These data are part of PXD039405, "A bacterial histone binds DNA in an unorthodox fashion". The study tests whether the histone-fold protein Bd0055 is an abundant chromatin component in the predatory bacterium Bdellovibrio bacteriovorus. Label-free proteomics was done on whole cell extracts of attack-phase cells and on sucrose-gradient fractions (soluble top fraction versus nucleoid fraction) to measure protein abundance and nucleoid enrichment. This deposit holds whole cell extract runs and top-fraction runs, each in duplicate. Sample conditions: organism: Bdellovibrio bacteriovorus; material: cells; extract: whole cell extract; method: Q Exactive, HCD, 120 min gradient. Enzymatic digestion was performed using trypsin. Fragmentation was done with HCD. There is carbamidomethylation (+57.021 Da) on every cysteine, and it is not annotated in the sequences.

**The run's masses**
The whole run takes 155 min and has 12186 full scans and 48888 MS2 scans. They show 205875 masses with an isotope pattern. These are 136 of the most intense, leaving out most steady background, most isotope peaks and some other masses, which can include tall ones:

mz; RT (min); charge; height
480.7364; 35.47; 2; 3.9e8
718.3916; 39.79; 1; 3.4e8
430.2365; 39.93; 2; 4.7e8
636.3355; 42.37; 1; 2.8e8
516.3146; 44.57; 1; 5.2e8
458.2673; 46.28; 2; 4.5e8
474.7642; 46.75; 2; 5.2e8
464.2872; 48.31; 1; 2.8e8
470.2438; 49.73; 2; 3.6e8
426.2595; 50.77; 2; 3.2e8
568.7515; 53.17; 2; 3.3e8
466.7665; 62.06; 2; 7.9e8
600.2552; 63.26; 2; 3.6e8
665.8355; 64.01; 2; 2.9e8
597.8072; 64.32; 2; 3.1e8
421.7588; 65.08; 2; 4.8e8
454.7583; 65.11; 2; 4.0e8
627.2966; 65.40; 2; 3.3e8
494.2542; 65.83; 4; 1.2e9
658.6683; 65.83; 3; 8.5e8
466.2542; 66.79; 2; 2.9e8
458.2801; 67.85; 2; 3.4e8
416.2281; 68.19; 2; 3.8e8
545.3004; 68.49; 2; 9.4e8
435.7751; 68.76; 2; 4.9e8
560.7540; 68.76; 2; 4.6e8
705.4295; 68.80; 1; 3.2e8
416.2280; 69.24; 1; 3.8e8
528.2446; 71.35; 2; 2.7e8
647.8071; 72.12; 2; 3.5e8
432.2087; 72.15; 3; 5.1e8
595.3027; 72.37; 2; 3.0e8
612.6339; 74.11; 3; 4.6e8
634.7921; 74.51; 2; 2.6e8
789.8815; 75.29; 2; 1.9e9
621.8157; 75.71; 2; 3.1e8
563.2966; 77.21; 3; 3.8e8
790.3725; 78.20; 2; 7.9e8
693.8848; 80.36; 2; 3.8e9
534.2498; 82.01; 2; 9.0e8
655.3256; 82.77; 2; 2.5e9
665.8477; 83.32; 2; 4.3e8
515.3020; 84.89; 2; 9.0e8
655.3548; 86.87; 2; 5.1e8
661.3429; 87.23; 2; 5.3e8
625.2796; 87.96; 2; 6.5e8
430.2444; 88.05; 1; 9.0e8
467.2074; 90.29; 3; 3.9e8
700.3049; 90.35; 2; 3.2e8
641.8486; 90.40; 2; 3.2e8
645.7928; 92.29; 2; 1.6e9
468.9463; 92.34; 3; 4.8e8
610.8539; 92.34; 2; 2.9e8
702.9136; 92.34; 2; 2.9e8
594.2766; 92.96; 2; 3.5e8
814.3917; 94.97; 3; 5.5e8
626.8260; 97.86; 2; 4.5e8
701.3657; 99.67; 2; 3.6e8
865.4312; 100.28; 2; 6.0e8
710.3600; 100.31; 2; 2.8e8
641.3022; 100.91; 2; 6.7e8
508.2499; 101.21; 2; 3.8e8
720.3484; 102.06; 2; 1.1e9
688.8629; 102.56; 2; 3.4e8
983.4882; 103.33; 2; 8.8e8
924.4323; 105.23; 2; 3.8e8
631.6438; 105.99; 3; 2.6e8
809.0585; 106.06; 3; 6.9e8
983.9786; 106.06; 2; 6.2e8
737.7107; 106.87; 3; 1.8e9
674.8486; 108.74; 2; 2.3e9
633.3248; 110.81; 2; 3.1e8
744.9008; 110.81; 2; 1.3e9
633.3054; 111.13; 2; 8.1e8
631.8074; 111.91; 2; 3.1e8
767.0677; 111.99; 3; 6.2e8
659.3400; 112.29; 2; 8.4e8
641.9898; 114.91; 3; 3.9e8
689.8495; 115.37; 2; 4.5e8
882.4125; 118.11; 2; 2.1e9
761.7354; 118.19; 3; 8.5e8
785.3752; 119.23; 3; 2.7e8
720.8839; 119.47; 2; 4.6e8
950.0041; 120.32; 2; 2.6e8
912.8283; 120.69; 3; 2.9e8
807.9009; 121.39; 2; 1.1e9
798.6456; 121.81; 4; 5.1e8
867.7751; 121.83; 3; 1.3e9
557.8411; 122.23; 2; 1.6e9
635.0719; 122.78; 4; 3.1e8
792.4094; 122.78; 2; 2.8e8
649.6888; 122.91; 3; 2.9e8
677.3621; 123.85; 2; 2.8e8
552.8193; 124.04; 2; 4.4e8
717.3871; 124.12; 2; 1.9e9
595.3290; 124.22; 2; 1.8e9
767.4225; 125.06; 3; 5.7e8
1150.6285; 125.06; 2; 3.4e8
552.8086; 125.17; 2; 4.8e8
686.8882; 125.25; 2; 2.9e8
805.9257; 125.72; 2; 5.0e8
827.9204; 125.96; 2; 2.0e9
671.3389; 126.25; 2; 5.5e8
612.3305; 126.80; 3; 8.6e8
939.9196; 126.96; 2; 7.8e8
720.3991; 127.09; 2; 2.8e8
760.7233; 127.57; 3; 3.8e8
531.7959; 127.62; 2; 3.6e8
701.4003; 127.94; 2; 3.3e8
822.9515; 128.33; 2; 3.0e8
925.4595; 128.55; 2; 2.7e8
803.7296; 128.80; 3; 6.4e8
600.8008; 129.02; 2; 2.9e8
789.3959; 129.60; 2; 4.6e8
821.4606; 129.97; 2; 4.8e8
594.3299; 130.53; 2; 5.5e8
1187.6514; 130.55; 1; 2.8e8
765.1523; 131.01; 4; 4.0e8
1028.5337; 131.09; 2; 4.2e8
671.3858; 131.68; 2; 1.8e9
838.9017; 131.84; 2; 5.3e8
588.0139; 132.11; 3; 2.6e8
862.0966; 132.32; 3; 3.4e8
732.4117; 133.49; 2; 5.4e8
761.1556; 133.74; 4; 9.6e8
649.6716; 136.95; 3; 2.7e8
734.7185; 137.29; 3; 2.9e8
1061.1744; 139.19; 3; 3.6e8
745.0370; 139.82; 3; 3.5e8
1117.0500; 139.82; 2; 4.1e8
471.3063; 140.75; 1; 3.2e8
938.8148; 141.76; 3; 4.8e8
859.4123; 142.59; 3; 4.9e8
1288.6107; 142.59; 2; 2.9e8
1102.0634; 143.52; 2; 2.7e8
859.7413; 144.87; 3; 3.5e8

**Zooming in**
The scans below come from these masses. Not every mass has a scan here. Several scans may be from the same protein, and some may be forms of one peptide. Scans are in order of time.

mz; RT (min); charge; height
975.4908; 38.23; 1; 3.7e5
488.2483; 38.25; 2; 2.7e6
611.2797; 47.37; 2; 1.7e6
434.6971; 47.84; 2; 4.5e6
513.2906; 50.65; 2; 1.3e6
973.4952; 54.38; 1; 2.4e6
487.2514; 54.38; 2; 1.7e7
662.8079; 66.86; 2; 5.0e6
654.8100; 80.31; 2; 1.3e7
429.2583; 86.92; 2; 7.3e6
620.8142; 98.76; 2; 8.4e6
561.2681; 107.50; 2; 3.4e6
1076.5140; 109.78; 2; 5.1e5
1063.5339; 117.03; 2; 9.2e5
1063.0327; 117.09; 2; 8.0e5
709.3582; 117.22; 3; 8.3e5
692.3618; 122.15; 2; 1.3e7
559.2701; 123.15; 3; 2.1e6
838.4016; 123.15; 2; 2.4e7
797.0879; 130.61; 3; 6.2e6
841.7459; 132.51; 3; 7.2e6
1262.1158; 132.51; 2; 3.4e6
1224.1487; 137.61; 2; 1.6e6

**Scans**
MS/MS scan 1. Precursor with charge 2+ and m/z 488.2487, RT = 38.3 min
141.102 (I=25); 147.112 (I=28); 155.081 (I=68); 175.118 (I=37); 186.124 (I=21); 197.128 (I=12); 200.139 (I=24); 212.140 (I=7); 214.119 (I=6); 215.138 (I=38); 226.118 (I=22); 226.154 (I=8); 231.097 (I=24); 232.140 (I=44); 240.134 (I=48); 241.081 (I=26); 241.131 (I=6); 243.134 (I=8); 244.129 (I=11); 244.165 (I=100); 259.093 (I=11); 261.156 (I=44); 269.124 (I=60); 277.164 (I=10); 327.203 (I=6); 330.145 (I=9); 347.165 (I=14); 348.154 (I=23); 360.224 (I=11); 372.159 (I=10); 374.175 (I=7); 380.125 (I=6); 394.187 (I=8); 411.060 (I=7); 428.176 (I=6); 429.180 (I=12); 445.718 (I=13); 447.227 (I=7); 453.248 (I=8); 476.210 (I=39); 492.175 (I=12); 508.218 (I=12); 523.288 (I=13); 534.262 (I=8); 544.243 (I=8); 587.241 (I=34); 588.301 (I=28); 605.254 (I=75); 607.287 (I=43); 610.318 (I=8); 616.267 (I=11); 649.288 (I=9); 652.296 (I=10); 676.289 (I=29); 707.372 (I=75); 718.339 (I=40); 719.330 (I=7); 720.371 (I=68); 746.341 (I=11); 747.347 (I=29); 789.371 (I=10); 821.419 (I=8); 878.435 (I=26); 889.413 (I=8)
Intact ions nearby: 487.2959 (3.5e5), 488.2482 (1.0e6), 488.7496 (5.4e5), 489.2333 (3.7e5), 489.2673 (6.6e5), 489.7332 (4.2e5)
Interpreted peaks: 147.112 (y1), 155.081 (b2), 241.131 (a3), 244.129 (y2-NH3), 261.156 (y2), 269.124 (b3), 330.145 (internal PSY-H2O), 348.154 (internal PSY), 360.224 (y3), 523.288 (y4), 610.318 (y5), 616.267 (b6), 707.372 (y6), 821.419 (y7), 878.435 (y8)
Proposed sequence: PGNPSYVNK [very high, 99%]

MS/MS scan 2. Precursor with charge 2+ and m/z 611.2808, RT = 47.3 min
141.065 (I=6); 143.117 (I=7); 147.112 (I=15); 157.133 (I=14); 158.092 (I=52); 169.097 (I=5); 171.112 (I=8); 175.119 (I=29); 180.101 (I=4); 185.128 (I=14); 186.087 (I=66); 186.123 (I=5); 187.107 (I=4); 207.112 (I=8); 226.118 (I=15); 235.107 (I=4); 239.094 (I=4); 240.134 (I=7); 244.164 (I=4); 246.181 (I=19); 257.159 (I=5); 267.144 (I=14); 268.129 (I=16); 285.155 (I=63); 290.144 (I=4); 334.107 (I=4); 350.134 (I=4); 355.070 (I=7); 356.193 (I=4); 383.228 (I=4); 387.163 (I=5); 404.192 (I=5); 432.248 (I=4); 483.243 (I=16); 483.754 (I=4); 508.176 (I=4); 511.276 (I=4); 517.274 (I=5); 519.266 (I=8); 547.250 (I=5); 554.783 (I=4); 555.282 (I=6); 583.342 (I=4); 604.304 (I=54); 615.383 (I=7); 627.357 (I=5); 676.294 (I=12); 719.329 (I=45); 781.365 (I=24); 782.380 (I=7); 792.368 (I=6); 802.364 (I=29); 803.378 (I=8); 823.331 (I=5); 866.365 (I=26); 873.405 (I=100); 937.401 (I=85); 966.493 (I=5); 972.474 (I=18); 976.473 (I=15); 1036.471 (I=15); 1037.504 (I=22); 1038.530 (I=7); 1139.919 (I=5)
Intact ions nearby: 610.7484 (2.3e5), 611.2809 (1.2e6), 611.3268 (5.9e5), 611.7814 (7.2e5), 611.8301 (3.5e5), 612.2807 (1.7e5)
Interpreted peaks: 143.117 (internal AV-CO), 158.092 (a2), 171.112 (internal AV), 175.119 (y1), 186.087 (b2), 257.159 (a3), 267.144 (b3-H2O), 268.129 (b3-NH3), 285.155 (b3), 290.144 (y2), 334.107 (internal AM[+15.9949]D), 356.193 (b4), 387.163 (y3-NH3), 404.192 (y3), 517.274 (y4), 604.304 (y5), 719.329 (y6), 802.364 (y7-CH4SO), 866.365 (y7), 873.405 (y8-CH4SO), 937.401 (y8), 972.474 (y9-CH4SO), 1036.471 (y9)
Proposed sequence: NAVAM[+15.9949]DSLNDR [very high, 99%]

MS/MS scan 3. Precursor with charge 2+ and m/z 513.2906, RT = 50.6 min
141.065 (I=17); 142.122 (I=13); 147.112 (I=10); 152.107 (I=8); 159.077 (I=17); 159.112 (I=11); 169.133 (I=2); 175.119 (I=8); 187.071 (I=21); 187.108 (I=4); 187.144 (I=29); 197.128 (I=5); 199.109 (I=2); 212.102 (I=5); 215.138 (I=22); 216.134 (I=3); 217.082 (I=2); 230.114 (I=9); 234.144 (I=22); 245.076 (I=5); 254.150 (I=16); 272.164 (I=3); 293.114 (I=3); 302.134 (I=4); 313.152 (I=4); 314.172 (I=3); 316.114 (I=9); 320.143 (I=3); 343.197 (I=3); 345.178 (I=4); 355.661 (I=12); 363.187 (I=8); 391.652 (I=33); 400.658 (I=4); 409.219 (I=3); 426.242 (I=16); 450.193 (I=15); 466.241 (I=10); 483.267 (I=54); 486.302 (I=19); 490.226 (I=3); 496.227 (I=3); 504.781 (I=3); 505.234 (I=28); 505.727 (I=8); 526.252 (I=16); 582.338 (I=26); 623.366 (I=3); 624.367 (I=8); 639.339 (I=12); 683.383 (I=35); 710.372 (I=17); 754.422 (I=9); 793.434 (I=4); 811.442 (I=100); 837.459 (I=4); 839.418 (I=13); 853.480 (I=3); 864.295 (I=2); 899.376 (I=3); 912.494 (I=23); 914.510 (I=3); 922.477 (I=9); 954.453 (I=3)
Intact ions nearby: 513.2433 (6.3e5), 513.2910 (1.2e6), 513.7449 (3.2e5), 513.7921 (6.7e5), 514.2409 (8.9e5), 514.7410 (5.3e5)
Interpreted peaks: 141.065 (internal TG-H2O), 159.077 (internal TG), 175.119 (y1), 187.144 (a2), 197.128 (b2-H2O), 212.102 (internal GPG), 215.138 (b2), 230.114 (internal TGA), 254.150 (b3-H2O), 272.164 (b3), 343.197 (b4), 409.219 (y4-NH3), 426.242 (y4), 466.241 (y5-NH3), 483.267 (y5), 504.781 (precursor-NH3++), 582.338 (y6), 683.383 (y7), 793.434 (y9-H2O), 811.442 (y9), 912.494 (y10)
Proposed sequence: LTGATVGPGPR [very high, 99%]
Probable second peptide in the scan: ADEALYESK/2 at m/z 513.24, with 147.112 (y1), 187.071 (b2), 234.144 (y2), 316.114 (b3), 363.187 (y3), 526.252 (y4), 639.339 (y5), 710.372 (y6), 839.418 (y7)

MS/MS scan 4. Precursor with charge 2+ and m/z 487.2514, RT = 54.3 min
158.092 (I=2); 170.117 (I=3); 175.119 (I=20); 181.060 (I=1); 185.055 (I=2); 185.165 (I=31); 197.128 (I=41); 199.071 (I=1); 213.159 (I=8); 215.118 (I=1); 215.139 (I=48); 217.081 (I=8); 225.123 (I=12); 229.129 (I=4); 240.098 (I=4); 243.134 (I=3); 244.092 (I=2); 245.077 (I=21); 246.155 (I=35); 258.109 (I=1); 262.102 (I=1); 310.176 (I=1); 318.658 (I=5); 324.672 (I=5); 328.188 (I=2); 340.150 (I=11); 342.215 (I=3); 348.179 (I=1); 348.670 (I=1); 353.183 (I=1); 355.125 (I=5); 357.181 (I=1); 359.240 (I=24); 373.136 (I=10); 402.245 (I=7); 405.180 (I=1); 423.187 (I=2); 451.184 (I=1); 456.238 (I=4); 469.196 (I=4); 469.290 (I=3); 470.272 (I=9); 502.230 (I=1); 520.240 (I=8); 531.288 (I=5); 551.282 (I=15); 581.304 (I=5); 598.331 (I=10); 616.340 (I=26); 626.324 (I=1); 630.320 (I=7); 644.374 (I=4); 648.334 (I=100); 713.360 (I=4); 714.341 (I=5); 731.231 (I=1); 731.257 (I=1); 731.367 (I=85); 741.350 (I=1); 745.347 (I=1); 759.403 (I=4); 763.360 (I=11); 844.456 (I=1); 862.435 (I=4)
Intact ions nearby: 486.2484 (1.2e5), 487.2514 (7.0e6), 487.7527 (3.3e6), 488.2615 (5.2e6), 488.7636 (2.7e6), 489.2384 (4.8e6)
Interpreted peaks: 158.092 (y1-NH3), 175.119 (y1), 215.139 (a2), 217.081 (internal DE-CO), 225.123 (b2-H2O), 229.129 (y2-NH3), 240.098 (internal EQ-H2O), 243.134 (b2), 245.077 (internal DE), 246.155 (y2), 258.109 (internal EQ), 340.150 (b3-H2O), 342.215 (y3-NH3), 355.125 (internal DEQ-H2O), 357.181 (y6-H2O++), 359.240 (y3), 373.136 (internal DEQ), 469.196 (b4-H2O), 469.290 (y4-H2O), 470.272 (y4-NH3), 598.331 (y5-H2O), 616.340 (y5), 713.360 (y6-H2O), 714.341 (y6-NH3), 731.367 (y6), 844.456 (y7)
Proposed sequence: EIDEQIAR [very high, 99%]

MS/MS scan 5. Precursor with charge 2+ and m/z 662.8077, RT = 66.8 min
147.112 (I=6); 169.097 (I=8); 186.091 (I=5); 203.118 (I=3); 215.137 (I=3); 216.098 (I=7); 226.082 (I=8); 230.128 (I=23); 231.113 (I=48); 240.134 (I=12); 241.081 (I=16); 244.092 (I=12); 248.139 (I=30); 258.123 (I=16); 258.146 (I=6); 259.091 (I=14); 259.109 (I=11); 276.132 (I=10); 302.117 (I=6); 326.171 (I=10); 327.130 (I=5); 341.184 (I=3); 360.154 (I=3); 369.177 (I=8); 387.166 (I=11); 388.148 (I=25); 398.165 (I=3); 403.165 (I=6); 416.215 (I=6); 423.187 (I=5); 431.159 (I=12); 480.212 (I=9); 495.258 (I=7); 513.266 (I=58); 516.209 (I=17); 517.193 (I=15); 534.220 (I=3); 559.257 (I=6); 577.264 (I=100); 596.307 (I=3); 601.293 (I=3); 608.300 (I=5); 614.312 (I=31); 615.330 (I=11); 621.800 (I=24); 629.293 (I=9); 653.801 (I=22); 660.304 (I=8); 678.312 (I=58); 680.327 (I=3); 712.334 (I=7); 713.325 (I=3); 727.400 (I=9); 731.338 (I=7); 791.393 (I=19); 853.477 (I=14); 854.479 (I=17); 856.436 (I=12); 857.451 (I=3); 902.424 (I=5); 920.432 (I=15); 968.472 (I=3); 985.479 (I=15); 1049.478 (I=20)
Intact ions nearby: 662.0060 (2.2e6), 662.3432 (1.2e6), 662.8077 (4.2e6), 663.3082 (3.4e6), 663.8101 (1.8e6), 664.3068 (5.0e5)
Interpreted peaks: 147.112 (y1), 215.137 (internal IT), 241.081 (internal EE-H2O), 248.139 (a2), 258.123 (b2-H2O), 258.146 (y2-H2O), 259.091 (internal EE), 259.109 (b2-NH3), 276.132 (b2), 302.117 (internal PGM[+15.9949]), 387.166 (b3-H2O), 388.148 (b3-NH3), 403.165 (internal TPGM[+15.9949]), 416.215 (y4-CH4SO), 423.187 (y3), 431.159 (internal PGM[+15.9949]E), 480.212 (y4), 513.266 (y5-CH4SO), 516.209 (b4-H2O), 517.193 (b4-NH3), 534.220 (b4), 559.257 (y5-H2O), 577.264 (y5), 614.312 (y6-CH4SO), 629.293 (b5-H2O), 653.801 (precursor-H2O++), 660.304 (y6-H2O), 678.312 (y6), 727.400 (y7-CH4SO), 791.393 (y7), 856.436 (y8-CH4SO), 902.424 (b8), 920.432 (y8), 985.479 (y9-CH4SO), 1049.478 (b9)
Proposed sequence: QFEEITPGM[+15.9949]EK [very high, 99%]

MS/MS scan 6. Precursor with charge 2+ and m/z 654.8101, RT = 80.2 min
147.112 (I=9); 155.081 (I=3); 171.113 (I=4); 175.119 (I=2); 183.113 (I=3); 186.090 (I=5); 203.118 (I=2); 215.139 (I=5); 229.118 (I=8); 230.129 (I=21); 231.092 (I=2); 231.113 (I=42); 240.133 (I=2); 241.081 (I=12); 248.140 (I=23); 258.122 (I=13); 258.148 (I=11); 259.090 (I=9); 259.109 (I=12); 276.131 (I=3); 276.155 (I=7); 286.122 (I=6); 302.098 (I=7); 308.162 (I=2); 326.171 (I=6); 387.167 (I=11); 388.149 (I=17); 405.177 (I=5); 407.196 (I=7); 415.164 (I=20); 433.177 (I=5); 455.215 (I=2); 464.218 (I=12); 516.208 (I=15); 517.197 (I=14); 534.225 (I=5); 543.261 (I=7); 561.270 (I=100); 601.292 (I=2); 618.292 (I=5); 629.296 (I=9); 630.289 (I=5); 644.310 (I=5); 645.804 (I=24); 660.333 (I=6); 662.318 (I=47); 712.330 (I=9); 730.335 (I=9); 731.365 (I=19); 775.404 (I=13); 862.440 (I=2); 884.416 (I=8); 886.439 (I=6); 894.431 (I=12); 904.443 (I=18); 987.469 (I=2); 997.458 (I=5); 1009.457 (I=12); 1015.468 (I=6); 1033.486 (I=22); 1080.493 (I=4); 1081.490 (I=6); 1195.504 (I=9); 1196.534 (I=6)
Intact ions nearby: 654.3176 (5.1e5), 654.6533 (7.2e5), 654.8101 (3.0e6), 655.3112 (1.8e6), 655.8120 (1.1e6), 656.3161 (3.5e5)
Relative to scan 5, this peptide measures about 16.00 Da lighter. Shared peaks include scan 5's b2 and y1. Shifted by that mass: that scan's y3 to 407.196, y4 to 464.218, y5 to 561.270, y6 to 662.318, y7 to 775.404.
Interpreted peaks: 147.112 (y1), 155.081 (internal PG), 215.139 (internal IT), 241.081 (internal EE-H2O), 248.140 (a2), 258.122 (b2-H2O), 258.148 (y2-H2O), 259.090 (internal EE), 259.109 (b2-NH3), 276.131 (b2), 276.155 (y2), 286.122 (internal PGM), 387.167 (b3-H2O), 388.149 (b3-NH3), 405.177 (b3), 407.196 (y3), 415.164 (internal PGME), 464.218 (y4), 516.208 (b4-H2O), 517.197 (b4-NH3), 543.261 (y5-H2O), 561.270 (y5), 629.296 (b5-H2O), 644.310 (y6-H2O), 645.804 (precursor-H2O++), 662.318 (y6), 730.335 (b6-H2O), 775.404 (y7), 884.416 (b8-H2O), 886.439 (y8-H2O), 904.443 (y8)
Proposed sequence: QFEEITPGMEK [very high, 99%]

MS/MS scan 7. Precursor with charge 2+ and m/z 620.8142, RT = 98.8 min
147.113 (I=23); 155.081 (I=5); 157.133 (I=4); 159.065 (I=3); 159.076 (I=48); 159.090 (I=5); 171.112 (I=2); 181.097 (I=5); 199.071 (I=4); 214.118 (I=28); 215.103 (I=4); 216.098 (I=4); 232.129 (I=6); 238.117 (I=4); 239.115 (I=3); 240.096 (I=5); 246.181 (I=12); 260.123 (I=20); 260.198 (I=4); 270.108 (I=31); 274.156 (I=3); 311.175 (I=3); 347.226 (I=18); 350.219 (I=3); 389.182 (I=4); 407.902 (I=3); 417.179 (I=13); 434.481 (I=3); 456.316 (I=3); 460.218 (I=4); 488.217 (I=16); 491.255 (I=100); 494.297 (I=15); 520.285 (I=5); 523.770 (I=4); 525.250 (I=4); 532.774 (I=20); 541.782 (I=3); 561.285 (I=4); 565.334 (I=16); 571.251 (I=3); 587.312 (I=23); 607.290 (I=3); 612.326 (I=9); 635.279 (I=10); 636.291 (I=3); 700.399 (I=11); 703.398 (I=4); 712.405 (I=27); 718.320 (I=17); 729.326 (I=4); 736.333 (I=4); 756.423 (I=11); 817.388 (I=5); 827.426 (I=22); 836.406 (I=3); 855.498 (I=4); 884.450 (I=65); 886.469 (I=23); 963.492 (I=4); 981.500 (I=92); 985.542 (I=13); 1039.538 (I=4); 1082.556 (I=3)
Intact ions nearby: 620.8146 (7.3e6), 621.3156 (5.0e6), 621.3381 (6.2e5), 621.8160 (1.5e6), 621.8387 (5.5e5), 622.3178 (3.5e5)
Interpreted peaks: 147.113 (y1), 155.081 (internal PG), 159.076 (b2), 232.129 (a3), 246.181 (y2), 260.123 (b3), 270.108 (internal PGD), 347.226 (y3), 417.179 (internal PGDF), 488.217 (internal PGDFA), 491.255 (y9++), 494.297 (y4), 532.774 (y10-H2O++), 541.782 (y10++), 561.285 (y11-H2O++), 565.334 (y5), 635.279 (internal PGDFAF), 712.405 (y6), 729.326 (b8-H2O), 827.426 (y7), 884.450 (y8), 963.492 (y9-H2O), 981.500 (y9), 1082.556 (y10)
Proposed sequence: TGTPGDFAFTVK [very high, 99%]

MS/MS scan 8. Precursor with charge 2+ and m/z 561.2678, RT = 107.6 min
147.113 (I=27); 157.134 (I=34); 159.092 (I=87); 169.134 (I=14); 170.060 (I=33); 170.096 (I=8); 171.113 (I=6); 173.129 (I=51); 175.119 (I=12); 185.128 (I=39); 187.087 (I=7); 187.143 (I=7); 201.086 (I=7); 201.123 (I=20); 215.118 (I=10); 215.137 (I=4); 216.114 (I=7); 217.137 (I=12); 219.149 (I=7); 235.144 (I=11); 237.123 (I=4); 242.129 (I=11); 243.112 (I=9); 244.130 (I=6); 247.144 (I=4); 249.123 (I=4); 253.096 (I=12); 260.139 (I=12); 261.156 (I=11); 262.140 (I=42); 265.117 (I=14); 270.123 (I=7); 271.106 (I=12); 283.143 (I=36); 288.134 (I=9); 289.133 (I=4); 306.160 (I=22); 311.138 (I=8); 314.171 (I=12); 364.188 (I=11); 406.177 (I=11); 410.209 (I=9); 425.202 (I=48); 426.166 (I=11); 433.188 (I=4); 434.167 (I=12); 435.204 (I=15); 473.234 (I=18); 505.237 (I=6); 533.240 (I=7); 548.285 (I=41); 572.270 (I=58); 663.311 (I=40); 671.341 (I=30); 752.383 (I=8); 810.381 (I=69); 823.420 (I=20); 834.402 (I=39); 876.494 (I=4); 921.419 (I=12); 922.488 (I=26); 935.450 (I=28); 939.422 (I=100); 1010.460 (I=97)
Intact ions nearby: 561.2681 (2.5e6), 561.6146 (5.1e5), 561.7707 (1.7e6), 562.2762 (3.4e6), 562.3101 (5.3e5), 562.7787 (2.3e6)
Interpreted peaks: 147.113 (y1), 159.092 (immonium W), 244.130 (y2-H2O), 260.139 (a2), 262.140 (y2), 270.123 (b2-H2O), 288.134 (b2), 364.188 (internal TYV), 410.209 (internal YVF), 425.202 (y3), 426.166 (internal FYD), 433.188 (b3-H2O), 572.270 (y4), 671.341 (y5), 834.402 (y6), 935.450 (y7)
Proposed sequence: WTYVFYDK [very high, 99%]

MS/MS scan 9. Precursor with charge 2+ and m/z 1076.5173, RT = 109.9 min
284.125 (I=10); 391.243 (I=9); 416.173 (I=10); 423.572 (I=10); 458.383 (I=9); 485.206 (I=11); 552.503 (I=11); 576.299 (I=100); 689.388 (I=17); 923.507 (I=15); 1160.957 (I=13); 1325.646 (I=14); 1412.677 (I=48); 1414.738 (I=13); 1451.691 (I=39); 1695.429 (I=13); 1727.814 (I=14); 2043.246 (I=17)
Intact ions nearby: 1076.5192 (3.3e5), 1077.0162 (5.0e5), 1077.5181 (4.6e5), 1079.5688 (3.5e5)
Interpreted peaks: 284.125 (internal APD), 576.299 (y6), 689.388 (y7), 1325.646 (y12), 1412.677 (y13)
Proposed sequence: AAPDASNISFM[+15.9949]EVNLPSTGSK [low, 60%]

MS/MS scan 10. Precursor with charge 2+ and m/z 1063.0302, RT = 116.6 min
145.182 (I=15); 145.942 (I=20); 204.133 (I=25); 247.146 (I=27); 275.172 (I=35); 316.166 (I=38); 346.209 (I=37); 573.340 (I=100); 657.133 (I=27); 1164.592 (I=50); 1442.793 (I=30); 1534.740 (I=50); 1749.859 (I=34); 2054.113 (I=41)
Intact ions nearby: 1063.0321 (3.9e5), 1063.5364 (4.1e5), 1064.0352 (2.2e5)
Interpreted peaks: 204.133 (y2), 247.146 (b2), 275.172 (y3), 316.166 (b3-H2O), 346.209 (y4), 573.340 (y6), 1164.592 (y11), 1534.740 (y15)
Proposed sequence: VFSVSAGANQEDAYINIAAGK [high, 90%]

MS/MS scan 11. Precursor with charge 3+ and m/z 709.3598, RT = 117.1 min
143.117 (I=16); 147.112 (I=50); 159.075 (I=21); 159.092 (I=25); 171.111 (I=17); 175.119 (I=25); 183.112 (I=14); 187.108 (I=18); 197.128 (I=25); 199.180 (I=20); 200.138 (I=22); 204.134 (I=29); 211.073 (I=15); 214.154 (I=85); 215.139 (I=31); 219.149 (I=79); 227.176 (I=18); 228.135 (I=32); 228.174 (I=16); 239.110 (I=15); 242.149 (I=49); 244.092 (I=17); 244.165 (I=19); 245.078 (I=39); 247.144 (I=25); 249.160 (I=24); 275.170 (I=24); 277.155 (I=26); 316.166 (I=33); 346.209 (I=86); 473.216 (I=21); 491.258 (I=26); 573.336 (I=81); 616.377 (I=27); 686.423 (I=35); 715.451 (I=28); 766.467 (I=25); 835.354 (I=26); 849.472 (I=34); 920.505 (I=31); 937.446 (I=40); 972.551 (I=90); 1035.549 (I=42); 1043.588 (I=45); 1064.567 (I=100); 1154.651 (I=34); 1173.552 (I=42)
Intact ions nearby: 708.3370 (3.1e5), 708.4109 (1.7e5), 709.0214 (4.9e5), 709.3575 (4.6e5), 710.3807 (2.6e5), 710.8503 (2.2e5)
Interpreted peaks: 147.112 (y1), 187.108 (y2-NH3), 204.134 (y2), 219.149 (a2), 247.144 (b2), 275.170 (y3), 316.166 (b3-H2O), 346.209 (y4), 573.336 (y6), 686.423 (y7), 849.472 (y8), 920.505 (y9), 1035.549 (y10)
Proposed sequence: VFSVSAGANQEDAYINIAAGK as its M+1 isotope [very high, 98%]

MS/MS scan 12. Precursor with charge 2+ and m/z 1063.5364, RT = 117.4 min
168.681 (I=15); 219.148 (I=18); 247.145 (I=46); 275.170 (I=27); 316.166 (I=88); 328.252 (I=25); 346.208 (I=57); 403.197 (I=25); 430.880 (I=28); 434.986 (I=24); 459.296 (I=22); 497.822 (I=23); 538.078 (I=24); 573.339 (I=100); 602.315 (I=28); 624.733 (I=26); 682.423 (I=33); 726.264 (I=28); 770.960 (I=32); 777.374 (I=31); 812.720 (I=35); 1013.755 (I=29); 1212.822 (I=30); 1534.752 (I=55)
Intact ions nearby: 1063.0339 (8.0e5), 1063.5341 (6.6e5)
Interpreted peaks: 219.148 (a2), 247.145 (b2), 275.170 (y3), 316.166 (b3-H2O), 346.208 (y4), 459.296 (y5), 573.339 (y6), 1534.752 (y15)
Proposed sequence: VFSVSAGANQEDAYINIAAGK as its M+1 isotope [high, 90%]

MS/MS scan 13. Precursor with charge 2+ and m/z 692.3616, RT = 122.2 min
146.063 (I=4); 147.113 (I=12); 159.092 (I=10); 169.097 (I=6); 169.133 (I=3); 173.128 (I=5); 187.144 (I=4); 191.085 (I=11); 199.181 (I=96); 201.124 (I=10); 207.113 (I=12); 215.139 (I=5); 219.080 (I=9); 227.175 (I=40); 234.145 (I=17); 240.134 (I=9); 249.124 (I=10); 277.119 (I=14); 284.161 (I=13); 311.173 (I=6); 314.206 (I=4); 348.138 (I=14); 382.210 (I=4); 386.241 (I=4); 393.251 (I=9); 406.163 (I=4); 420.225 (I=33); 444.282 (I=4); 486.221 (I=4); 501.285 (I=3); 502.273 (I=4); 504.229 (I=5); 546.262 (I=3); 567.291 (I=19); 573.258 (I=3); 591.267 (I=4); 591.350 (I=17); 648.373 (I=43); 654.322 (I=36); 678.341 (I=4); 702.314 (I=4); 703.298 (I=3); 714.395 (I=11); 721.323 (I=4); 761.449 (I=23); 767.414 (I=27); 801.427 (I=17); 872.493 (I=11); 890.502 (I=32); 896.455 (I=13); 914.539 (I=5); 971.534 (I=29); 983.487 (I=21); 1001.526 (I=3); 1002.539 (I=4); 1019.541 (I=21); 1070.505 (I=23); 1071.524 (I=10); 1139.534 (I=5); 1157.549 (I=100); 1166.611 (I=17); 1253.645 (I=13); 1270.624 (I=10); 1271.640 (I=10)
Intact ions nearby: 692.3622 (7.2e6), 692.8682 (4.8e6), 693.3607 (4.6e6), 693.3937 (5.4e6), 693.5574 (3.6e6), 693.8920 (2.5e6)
Interpreted peaks: 147.113 (y1), 159.092 (immonium W), 173.128 (internal LS-CO), 199.181 (a2), 201.124 (internal LS), 227.175 (b2), 234.145 (y2), 314.206 (b3), 420.225 (y3), 567.291 (y4), 654.322 (y5), 767.414 (y6), 896.455 (y7), 983.487 (y8), 1070.505 (y9), 1139.534 (y10-H2O), 1157.549 (y10), 1270.624 (y11)
Proposed sequence: LLSSSELSFWSK [very high, 99%]

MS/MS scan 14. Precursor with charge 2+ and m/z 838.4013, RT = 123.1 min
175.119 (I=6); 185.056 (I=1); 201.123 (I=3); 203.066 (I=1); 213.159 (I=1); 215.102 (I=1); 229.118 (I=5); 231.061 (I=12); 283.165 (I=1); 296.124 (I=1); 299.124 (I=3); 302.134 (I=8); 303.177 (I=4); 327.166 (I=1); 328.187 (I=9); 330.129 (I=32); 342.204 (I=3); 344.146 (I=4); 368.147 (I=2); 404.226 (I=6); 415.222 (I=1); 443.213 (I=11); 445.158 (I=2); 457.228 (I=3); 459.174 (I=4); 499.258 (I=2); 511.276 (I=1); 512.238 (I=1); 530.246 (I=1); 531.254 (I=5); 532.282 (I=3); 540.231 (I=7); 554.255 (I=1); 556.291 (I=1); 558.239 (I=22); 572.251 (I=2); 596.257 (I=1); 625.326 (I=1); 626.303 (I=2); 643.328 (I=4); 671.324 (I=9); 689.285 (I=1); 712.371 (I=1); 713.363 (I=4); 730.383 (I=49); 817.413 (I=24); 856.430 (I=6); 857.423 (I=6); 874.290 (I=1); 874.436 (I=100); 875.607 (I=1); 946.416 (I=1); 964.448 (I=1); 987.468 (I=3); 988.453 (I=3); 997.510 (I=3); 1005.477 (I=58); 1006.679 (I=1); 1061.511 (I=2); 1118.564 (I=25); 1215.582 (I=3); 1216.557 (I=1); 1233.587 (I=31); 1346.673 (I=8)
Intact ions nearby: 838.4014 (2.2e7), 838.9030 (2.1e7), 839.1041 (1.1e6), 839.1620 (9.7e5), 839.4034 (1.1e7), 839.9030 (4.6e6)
Interpreted peaks: 175.119 (y1), 201.123 (internal LD-CO), 203.066 (a2), 213.159 (internal VL), 215.102 (internal DV), 229.118 (internal LD), 231.061 (b2), 302.134 (a3), 303.177 (y2), 327.166 (internal PTQ), 328.187 (internal DVL), 330.129 (b3), 342.204 (internal LDL), 404.226 (y3), 443.213 (b4), 530.246 (a5), 532.282 (y4), 540.231 (b5-H2O), 558.239 (b5), 643.328 (a6), 671.324 (b6), 712.371 (y6-H2O), 713.363 (y6-NH3), 730.383 (y6), 817.413 (y7), 856.430 (y8-H2O), 874.436 (y8), 946.416 (b9), 987.468 (y9-H2O), 988.453 (y9-NH3), 1005.477 (y9), 1118.564 (y10), 1215.582 (y11-H2O), 1216.557 (y11-NH3), 1233.587 (y11), 1346.673 (y12)
Proposed sequence: DDVLDLMGSPTQTQR [very high, 99%]

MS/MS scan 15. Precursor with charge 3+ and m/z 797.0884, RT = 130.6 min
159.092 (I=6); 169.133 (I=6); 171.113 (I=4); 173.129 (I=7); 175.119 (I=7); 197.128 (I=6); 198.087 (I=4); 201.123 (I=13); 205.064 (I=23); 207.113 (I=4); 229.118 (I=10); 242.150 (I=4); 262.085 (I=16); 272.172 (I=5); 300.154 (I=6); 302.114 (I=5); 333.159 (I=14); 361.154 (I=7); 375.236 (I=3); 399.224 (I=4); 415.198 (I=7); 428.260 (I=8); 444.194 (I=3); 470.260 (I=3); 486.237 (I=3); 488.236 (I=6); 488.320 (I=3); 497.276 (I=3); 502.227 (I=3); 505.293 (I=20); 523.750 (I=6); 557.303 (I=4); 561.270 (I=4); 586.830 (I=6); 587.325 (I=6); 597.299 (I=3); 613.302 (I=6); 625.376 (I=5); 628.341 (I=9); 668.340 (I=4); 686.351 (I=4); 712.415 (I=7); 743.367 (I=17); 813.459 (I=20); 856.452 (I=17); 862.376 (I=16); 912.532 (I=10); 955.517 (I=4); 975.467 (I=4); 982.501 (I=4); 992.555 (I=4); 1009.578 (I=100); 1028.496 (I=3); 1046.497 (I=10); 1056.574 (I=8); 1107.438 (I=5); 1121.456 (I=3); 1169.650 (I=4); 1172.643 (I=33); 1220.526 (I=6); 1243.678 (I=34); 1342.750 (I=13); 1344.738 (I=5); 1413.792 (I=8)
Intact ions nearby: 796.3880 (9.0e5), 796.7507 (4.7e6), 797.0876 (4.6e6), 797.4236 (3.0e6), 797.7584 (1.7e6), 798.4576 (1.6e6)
Interpreted peaks: none
Proposed sequence: unidentified
Several fragments fit a peptide of similar m/z: VEGGDYDHSFIITVLDAEGVPR/3 at m/z 797.06, with 175.119 (y1), 229.118 (b2), 272.172 (y2), 428.260 (y4), 557.303 (y5), 628.341 (y6), 743.367 (y7), 856.452 (y8), 955.517 (y9), 1056.574 (y10), 1107.438 (b10), 1169.650 (y11), 1220.526 (b11)

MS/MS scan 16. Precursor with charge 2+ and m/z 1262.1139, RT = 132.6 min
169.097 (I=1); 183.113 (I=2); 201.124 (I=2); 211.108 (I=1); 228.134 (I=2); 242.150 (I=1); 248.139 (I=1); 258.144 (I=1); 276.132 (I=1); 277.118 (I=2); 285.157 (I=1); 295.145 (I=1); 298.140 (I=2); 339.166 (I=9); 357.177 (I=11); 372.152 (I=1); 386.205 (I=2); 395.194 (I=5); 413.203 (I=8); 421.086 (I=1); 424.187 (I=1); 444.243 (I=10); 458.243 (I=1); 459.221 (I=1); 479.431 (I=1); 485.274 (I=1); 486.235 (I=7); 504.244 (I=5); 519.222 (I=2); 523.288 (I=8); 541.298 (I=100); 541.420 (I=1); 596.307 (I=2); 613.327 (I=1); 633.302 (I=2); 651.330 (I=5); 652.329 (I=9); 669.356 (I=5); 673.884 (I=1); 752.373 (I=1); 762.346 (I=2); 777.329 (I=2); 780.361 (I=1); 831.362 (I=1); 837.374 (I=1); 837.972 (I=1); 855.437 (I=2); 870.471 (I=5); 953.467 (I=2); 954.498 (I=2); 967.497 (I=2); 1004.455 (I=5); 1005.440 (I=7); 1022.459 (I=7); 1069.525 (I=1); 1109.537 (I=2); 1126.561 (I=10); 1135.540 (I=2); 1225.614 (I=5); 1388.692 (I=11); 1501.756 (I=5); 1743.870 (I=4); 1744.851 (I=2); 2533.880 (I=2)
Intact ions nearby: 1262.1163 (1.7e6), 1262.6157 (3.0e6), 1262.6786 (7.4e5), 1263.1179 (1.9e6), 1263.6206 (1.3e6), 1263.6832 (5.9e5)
Interpreted peaks: 169.097 (internal PA), 201.124 (a2), 211.108 (b2-H2O), 228.134 (internal VQ), 248.139 (internal QF-CO), 258.144 (y2-H2O), 276.132 (internal QF), 277.118 (internal FE), 295.145 (internal FF), 298.140 (internal PAE), 339.166 (b3-H2O), 357.177 (b3), 372.152 (internal EGNA), 395.194 (internal PPAE), 424.187 (internal FFE), 444.243 (y4), 486.235 (b4-H2O), 504.244 (b4), 523.288 (y5-H2O), 541.298 (y5), 633.302 (b5-H2O), 652.329 (y6-NH3), 669.356 (y6), 762.346 (b6-H2O), 780.361 (b6), 837.374 (b7), 855.437 (y7), 954.498 (y8), 1004.455 (b9-H2O), 1005.440 (b9-NH3), 1022.459 (b9), 1069.525 (y9), 1109.537 (y10-NH3), 1126.561 (y10), 1135.540 (b10), 1225.614 (y11), 1388.692 (y12), 1501.756 (y13), 1743.870 (y16)
Proposed sequence: EVQFFEGNAIYVGDVWQPPAEK [very high, 99%]

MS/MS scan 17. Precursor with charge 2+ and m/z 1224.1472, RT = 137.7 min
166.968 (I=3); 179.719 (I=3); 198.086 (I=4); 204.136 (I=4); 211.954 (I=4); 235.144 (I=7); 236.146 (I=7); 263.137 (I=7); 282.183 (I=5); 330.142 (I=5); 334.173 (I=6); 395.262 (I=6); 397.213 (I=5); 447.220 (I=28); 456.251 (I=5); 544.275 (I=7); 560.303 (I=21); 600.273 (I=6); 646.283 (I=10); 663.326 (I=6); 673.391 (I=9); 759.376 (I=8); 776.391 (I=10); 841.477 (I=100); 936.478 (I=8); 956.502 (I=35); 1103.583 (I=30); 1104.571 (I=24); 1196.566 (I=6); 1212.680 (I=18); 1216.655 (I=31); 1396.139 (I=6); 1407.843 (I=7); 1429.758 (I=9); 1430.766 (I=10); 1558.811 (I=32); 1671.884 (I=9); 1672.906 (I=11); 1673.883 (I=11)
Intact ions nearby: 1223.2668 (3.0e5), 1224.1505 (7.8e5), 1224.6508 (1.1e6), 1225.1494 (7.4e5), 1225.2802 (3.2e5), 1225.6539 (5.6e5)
Interpreted peaks: 204.136 (y2), 235.144 (a2), 263.137 (b2), 282.183 (internal PAL), 330.142 (internal TNN), 334.173 (b3), 395.262 (internal PALI), 447.220 (y4), 560.303 (y5), 646.283 (b6-NH3), 673.391 (y6), 759.376 (b7-NH3), 776.391 (b7), 841.477 (y8), 956.502 (y9), 1103.583 (y10), 1216.655 (y11), 1429.758 (y13), 1430.766 (y13 isotope), 1558.811 (y14), 1671.884 (y15)
Proposed sequence: YVATNNLIENVIFDPALINEGK [very high, 99%]

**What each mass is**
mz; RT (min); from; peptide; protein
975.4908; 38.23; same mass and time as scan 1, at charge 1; PGNPSYVNK; Cytochrome c domain-containing protein (Q6MK82)
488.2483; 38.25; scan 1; PGNPSYVNK; Cytochrome c domain-containing protein (Q6MK82)
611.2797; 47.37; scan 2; NAVAM[+15.9949]DSLNDR; Putative lipoprotein (Q6MR26)
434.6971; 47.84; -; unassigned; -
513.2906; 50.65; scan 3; LTGATVGPGPR; Cytochrome c domain-containing protein (Q6MK82)
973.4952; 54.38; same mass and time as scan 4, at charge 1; EIDEQIAR; Putative lipoprotein (Q6MR26)
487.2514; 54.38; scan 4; EIDEQIAR; Putative lipoprotein (Q6MR26)
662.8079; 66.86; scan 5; QFEEITPGM[+15.9949]EK; Putative lipoprotein (Q6MR26)
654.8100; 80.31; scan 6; QFEEITPGMEK; Putative lipoprotein (Q6MR26)
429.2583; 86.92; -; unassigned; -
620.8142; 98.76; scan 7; TGTPGDFAFTVK; Cytochrome c domain-containing protein (Q6MK82)
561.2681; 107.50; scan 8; WTYVFYDK; Putative lipoprotein (Q6MR26)
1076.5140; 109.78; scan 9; AAPDASNISFM[+15.9949]EVNLPSTGSK (uncertain); Cytochrome c domain-containing protein (Q6MK82), if the peptide is right
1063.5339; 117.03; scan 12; VFSVSAGANQEDAYINIAAGK as its M+1 isotope; Cytochrome c domain-containing protein (Q6MK82)
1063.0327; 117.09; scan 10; VFSVSAGANQEDAYINIAAGK; Cytochrome c domain-containing protein (Q6MK82)
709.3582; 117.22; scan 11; VFSVSAGANQEDAYINIAAGK as its M+1 isotope; Cytochrome c domain-containing protein (Q6MK82)
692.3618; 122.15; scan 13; LLSSSELSFWSK; Cytochrome c domain-containing protein (Q6MK82)
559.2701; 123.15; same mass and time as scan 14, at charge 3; DDVLDLMGSPTQTQR; Putative lipoprotein (Q6MR26)
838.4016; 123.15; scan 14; DDVLDLMGSPTQTQR; Putative lipoprotein (Q6MR26)
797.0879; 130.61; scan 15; unassigned; -
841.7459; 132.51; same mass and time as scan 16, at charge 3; EVQFFEGNAIYVGDVWQPPAEK; Putative lipoprotein (Q6MR26)
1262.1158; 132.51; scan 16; EVQFFEGNAIYVGDVWQPPAEK; Putative lipoprotein (Q6MR26)
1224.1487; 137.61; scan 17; YVATNNLIENVIFDPALINEGK; Cytochrome c domain-containing protein (Q6MK82)

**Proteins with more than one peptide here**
- Scans 1, 3, 7, 10, 11, 12, 13 and 17: 6 peptides of Cytochrome c domain-containing protein (Bd2528, Q6MK82). These scans cover residues 74-94, 116-136, 192-203, 241-262 and 322-332 of its 356 residues. Scan 9 may belong here too.
- Scans 2, 4, 5, 6, 8, 14 and 16: 6 peptides of Putative lipoprotein (Bd0275, Q6MR26). These scans cover residues 26-51, 58-65, 72-104 and 108-115 of its 147 residues.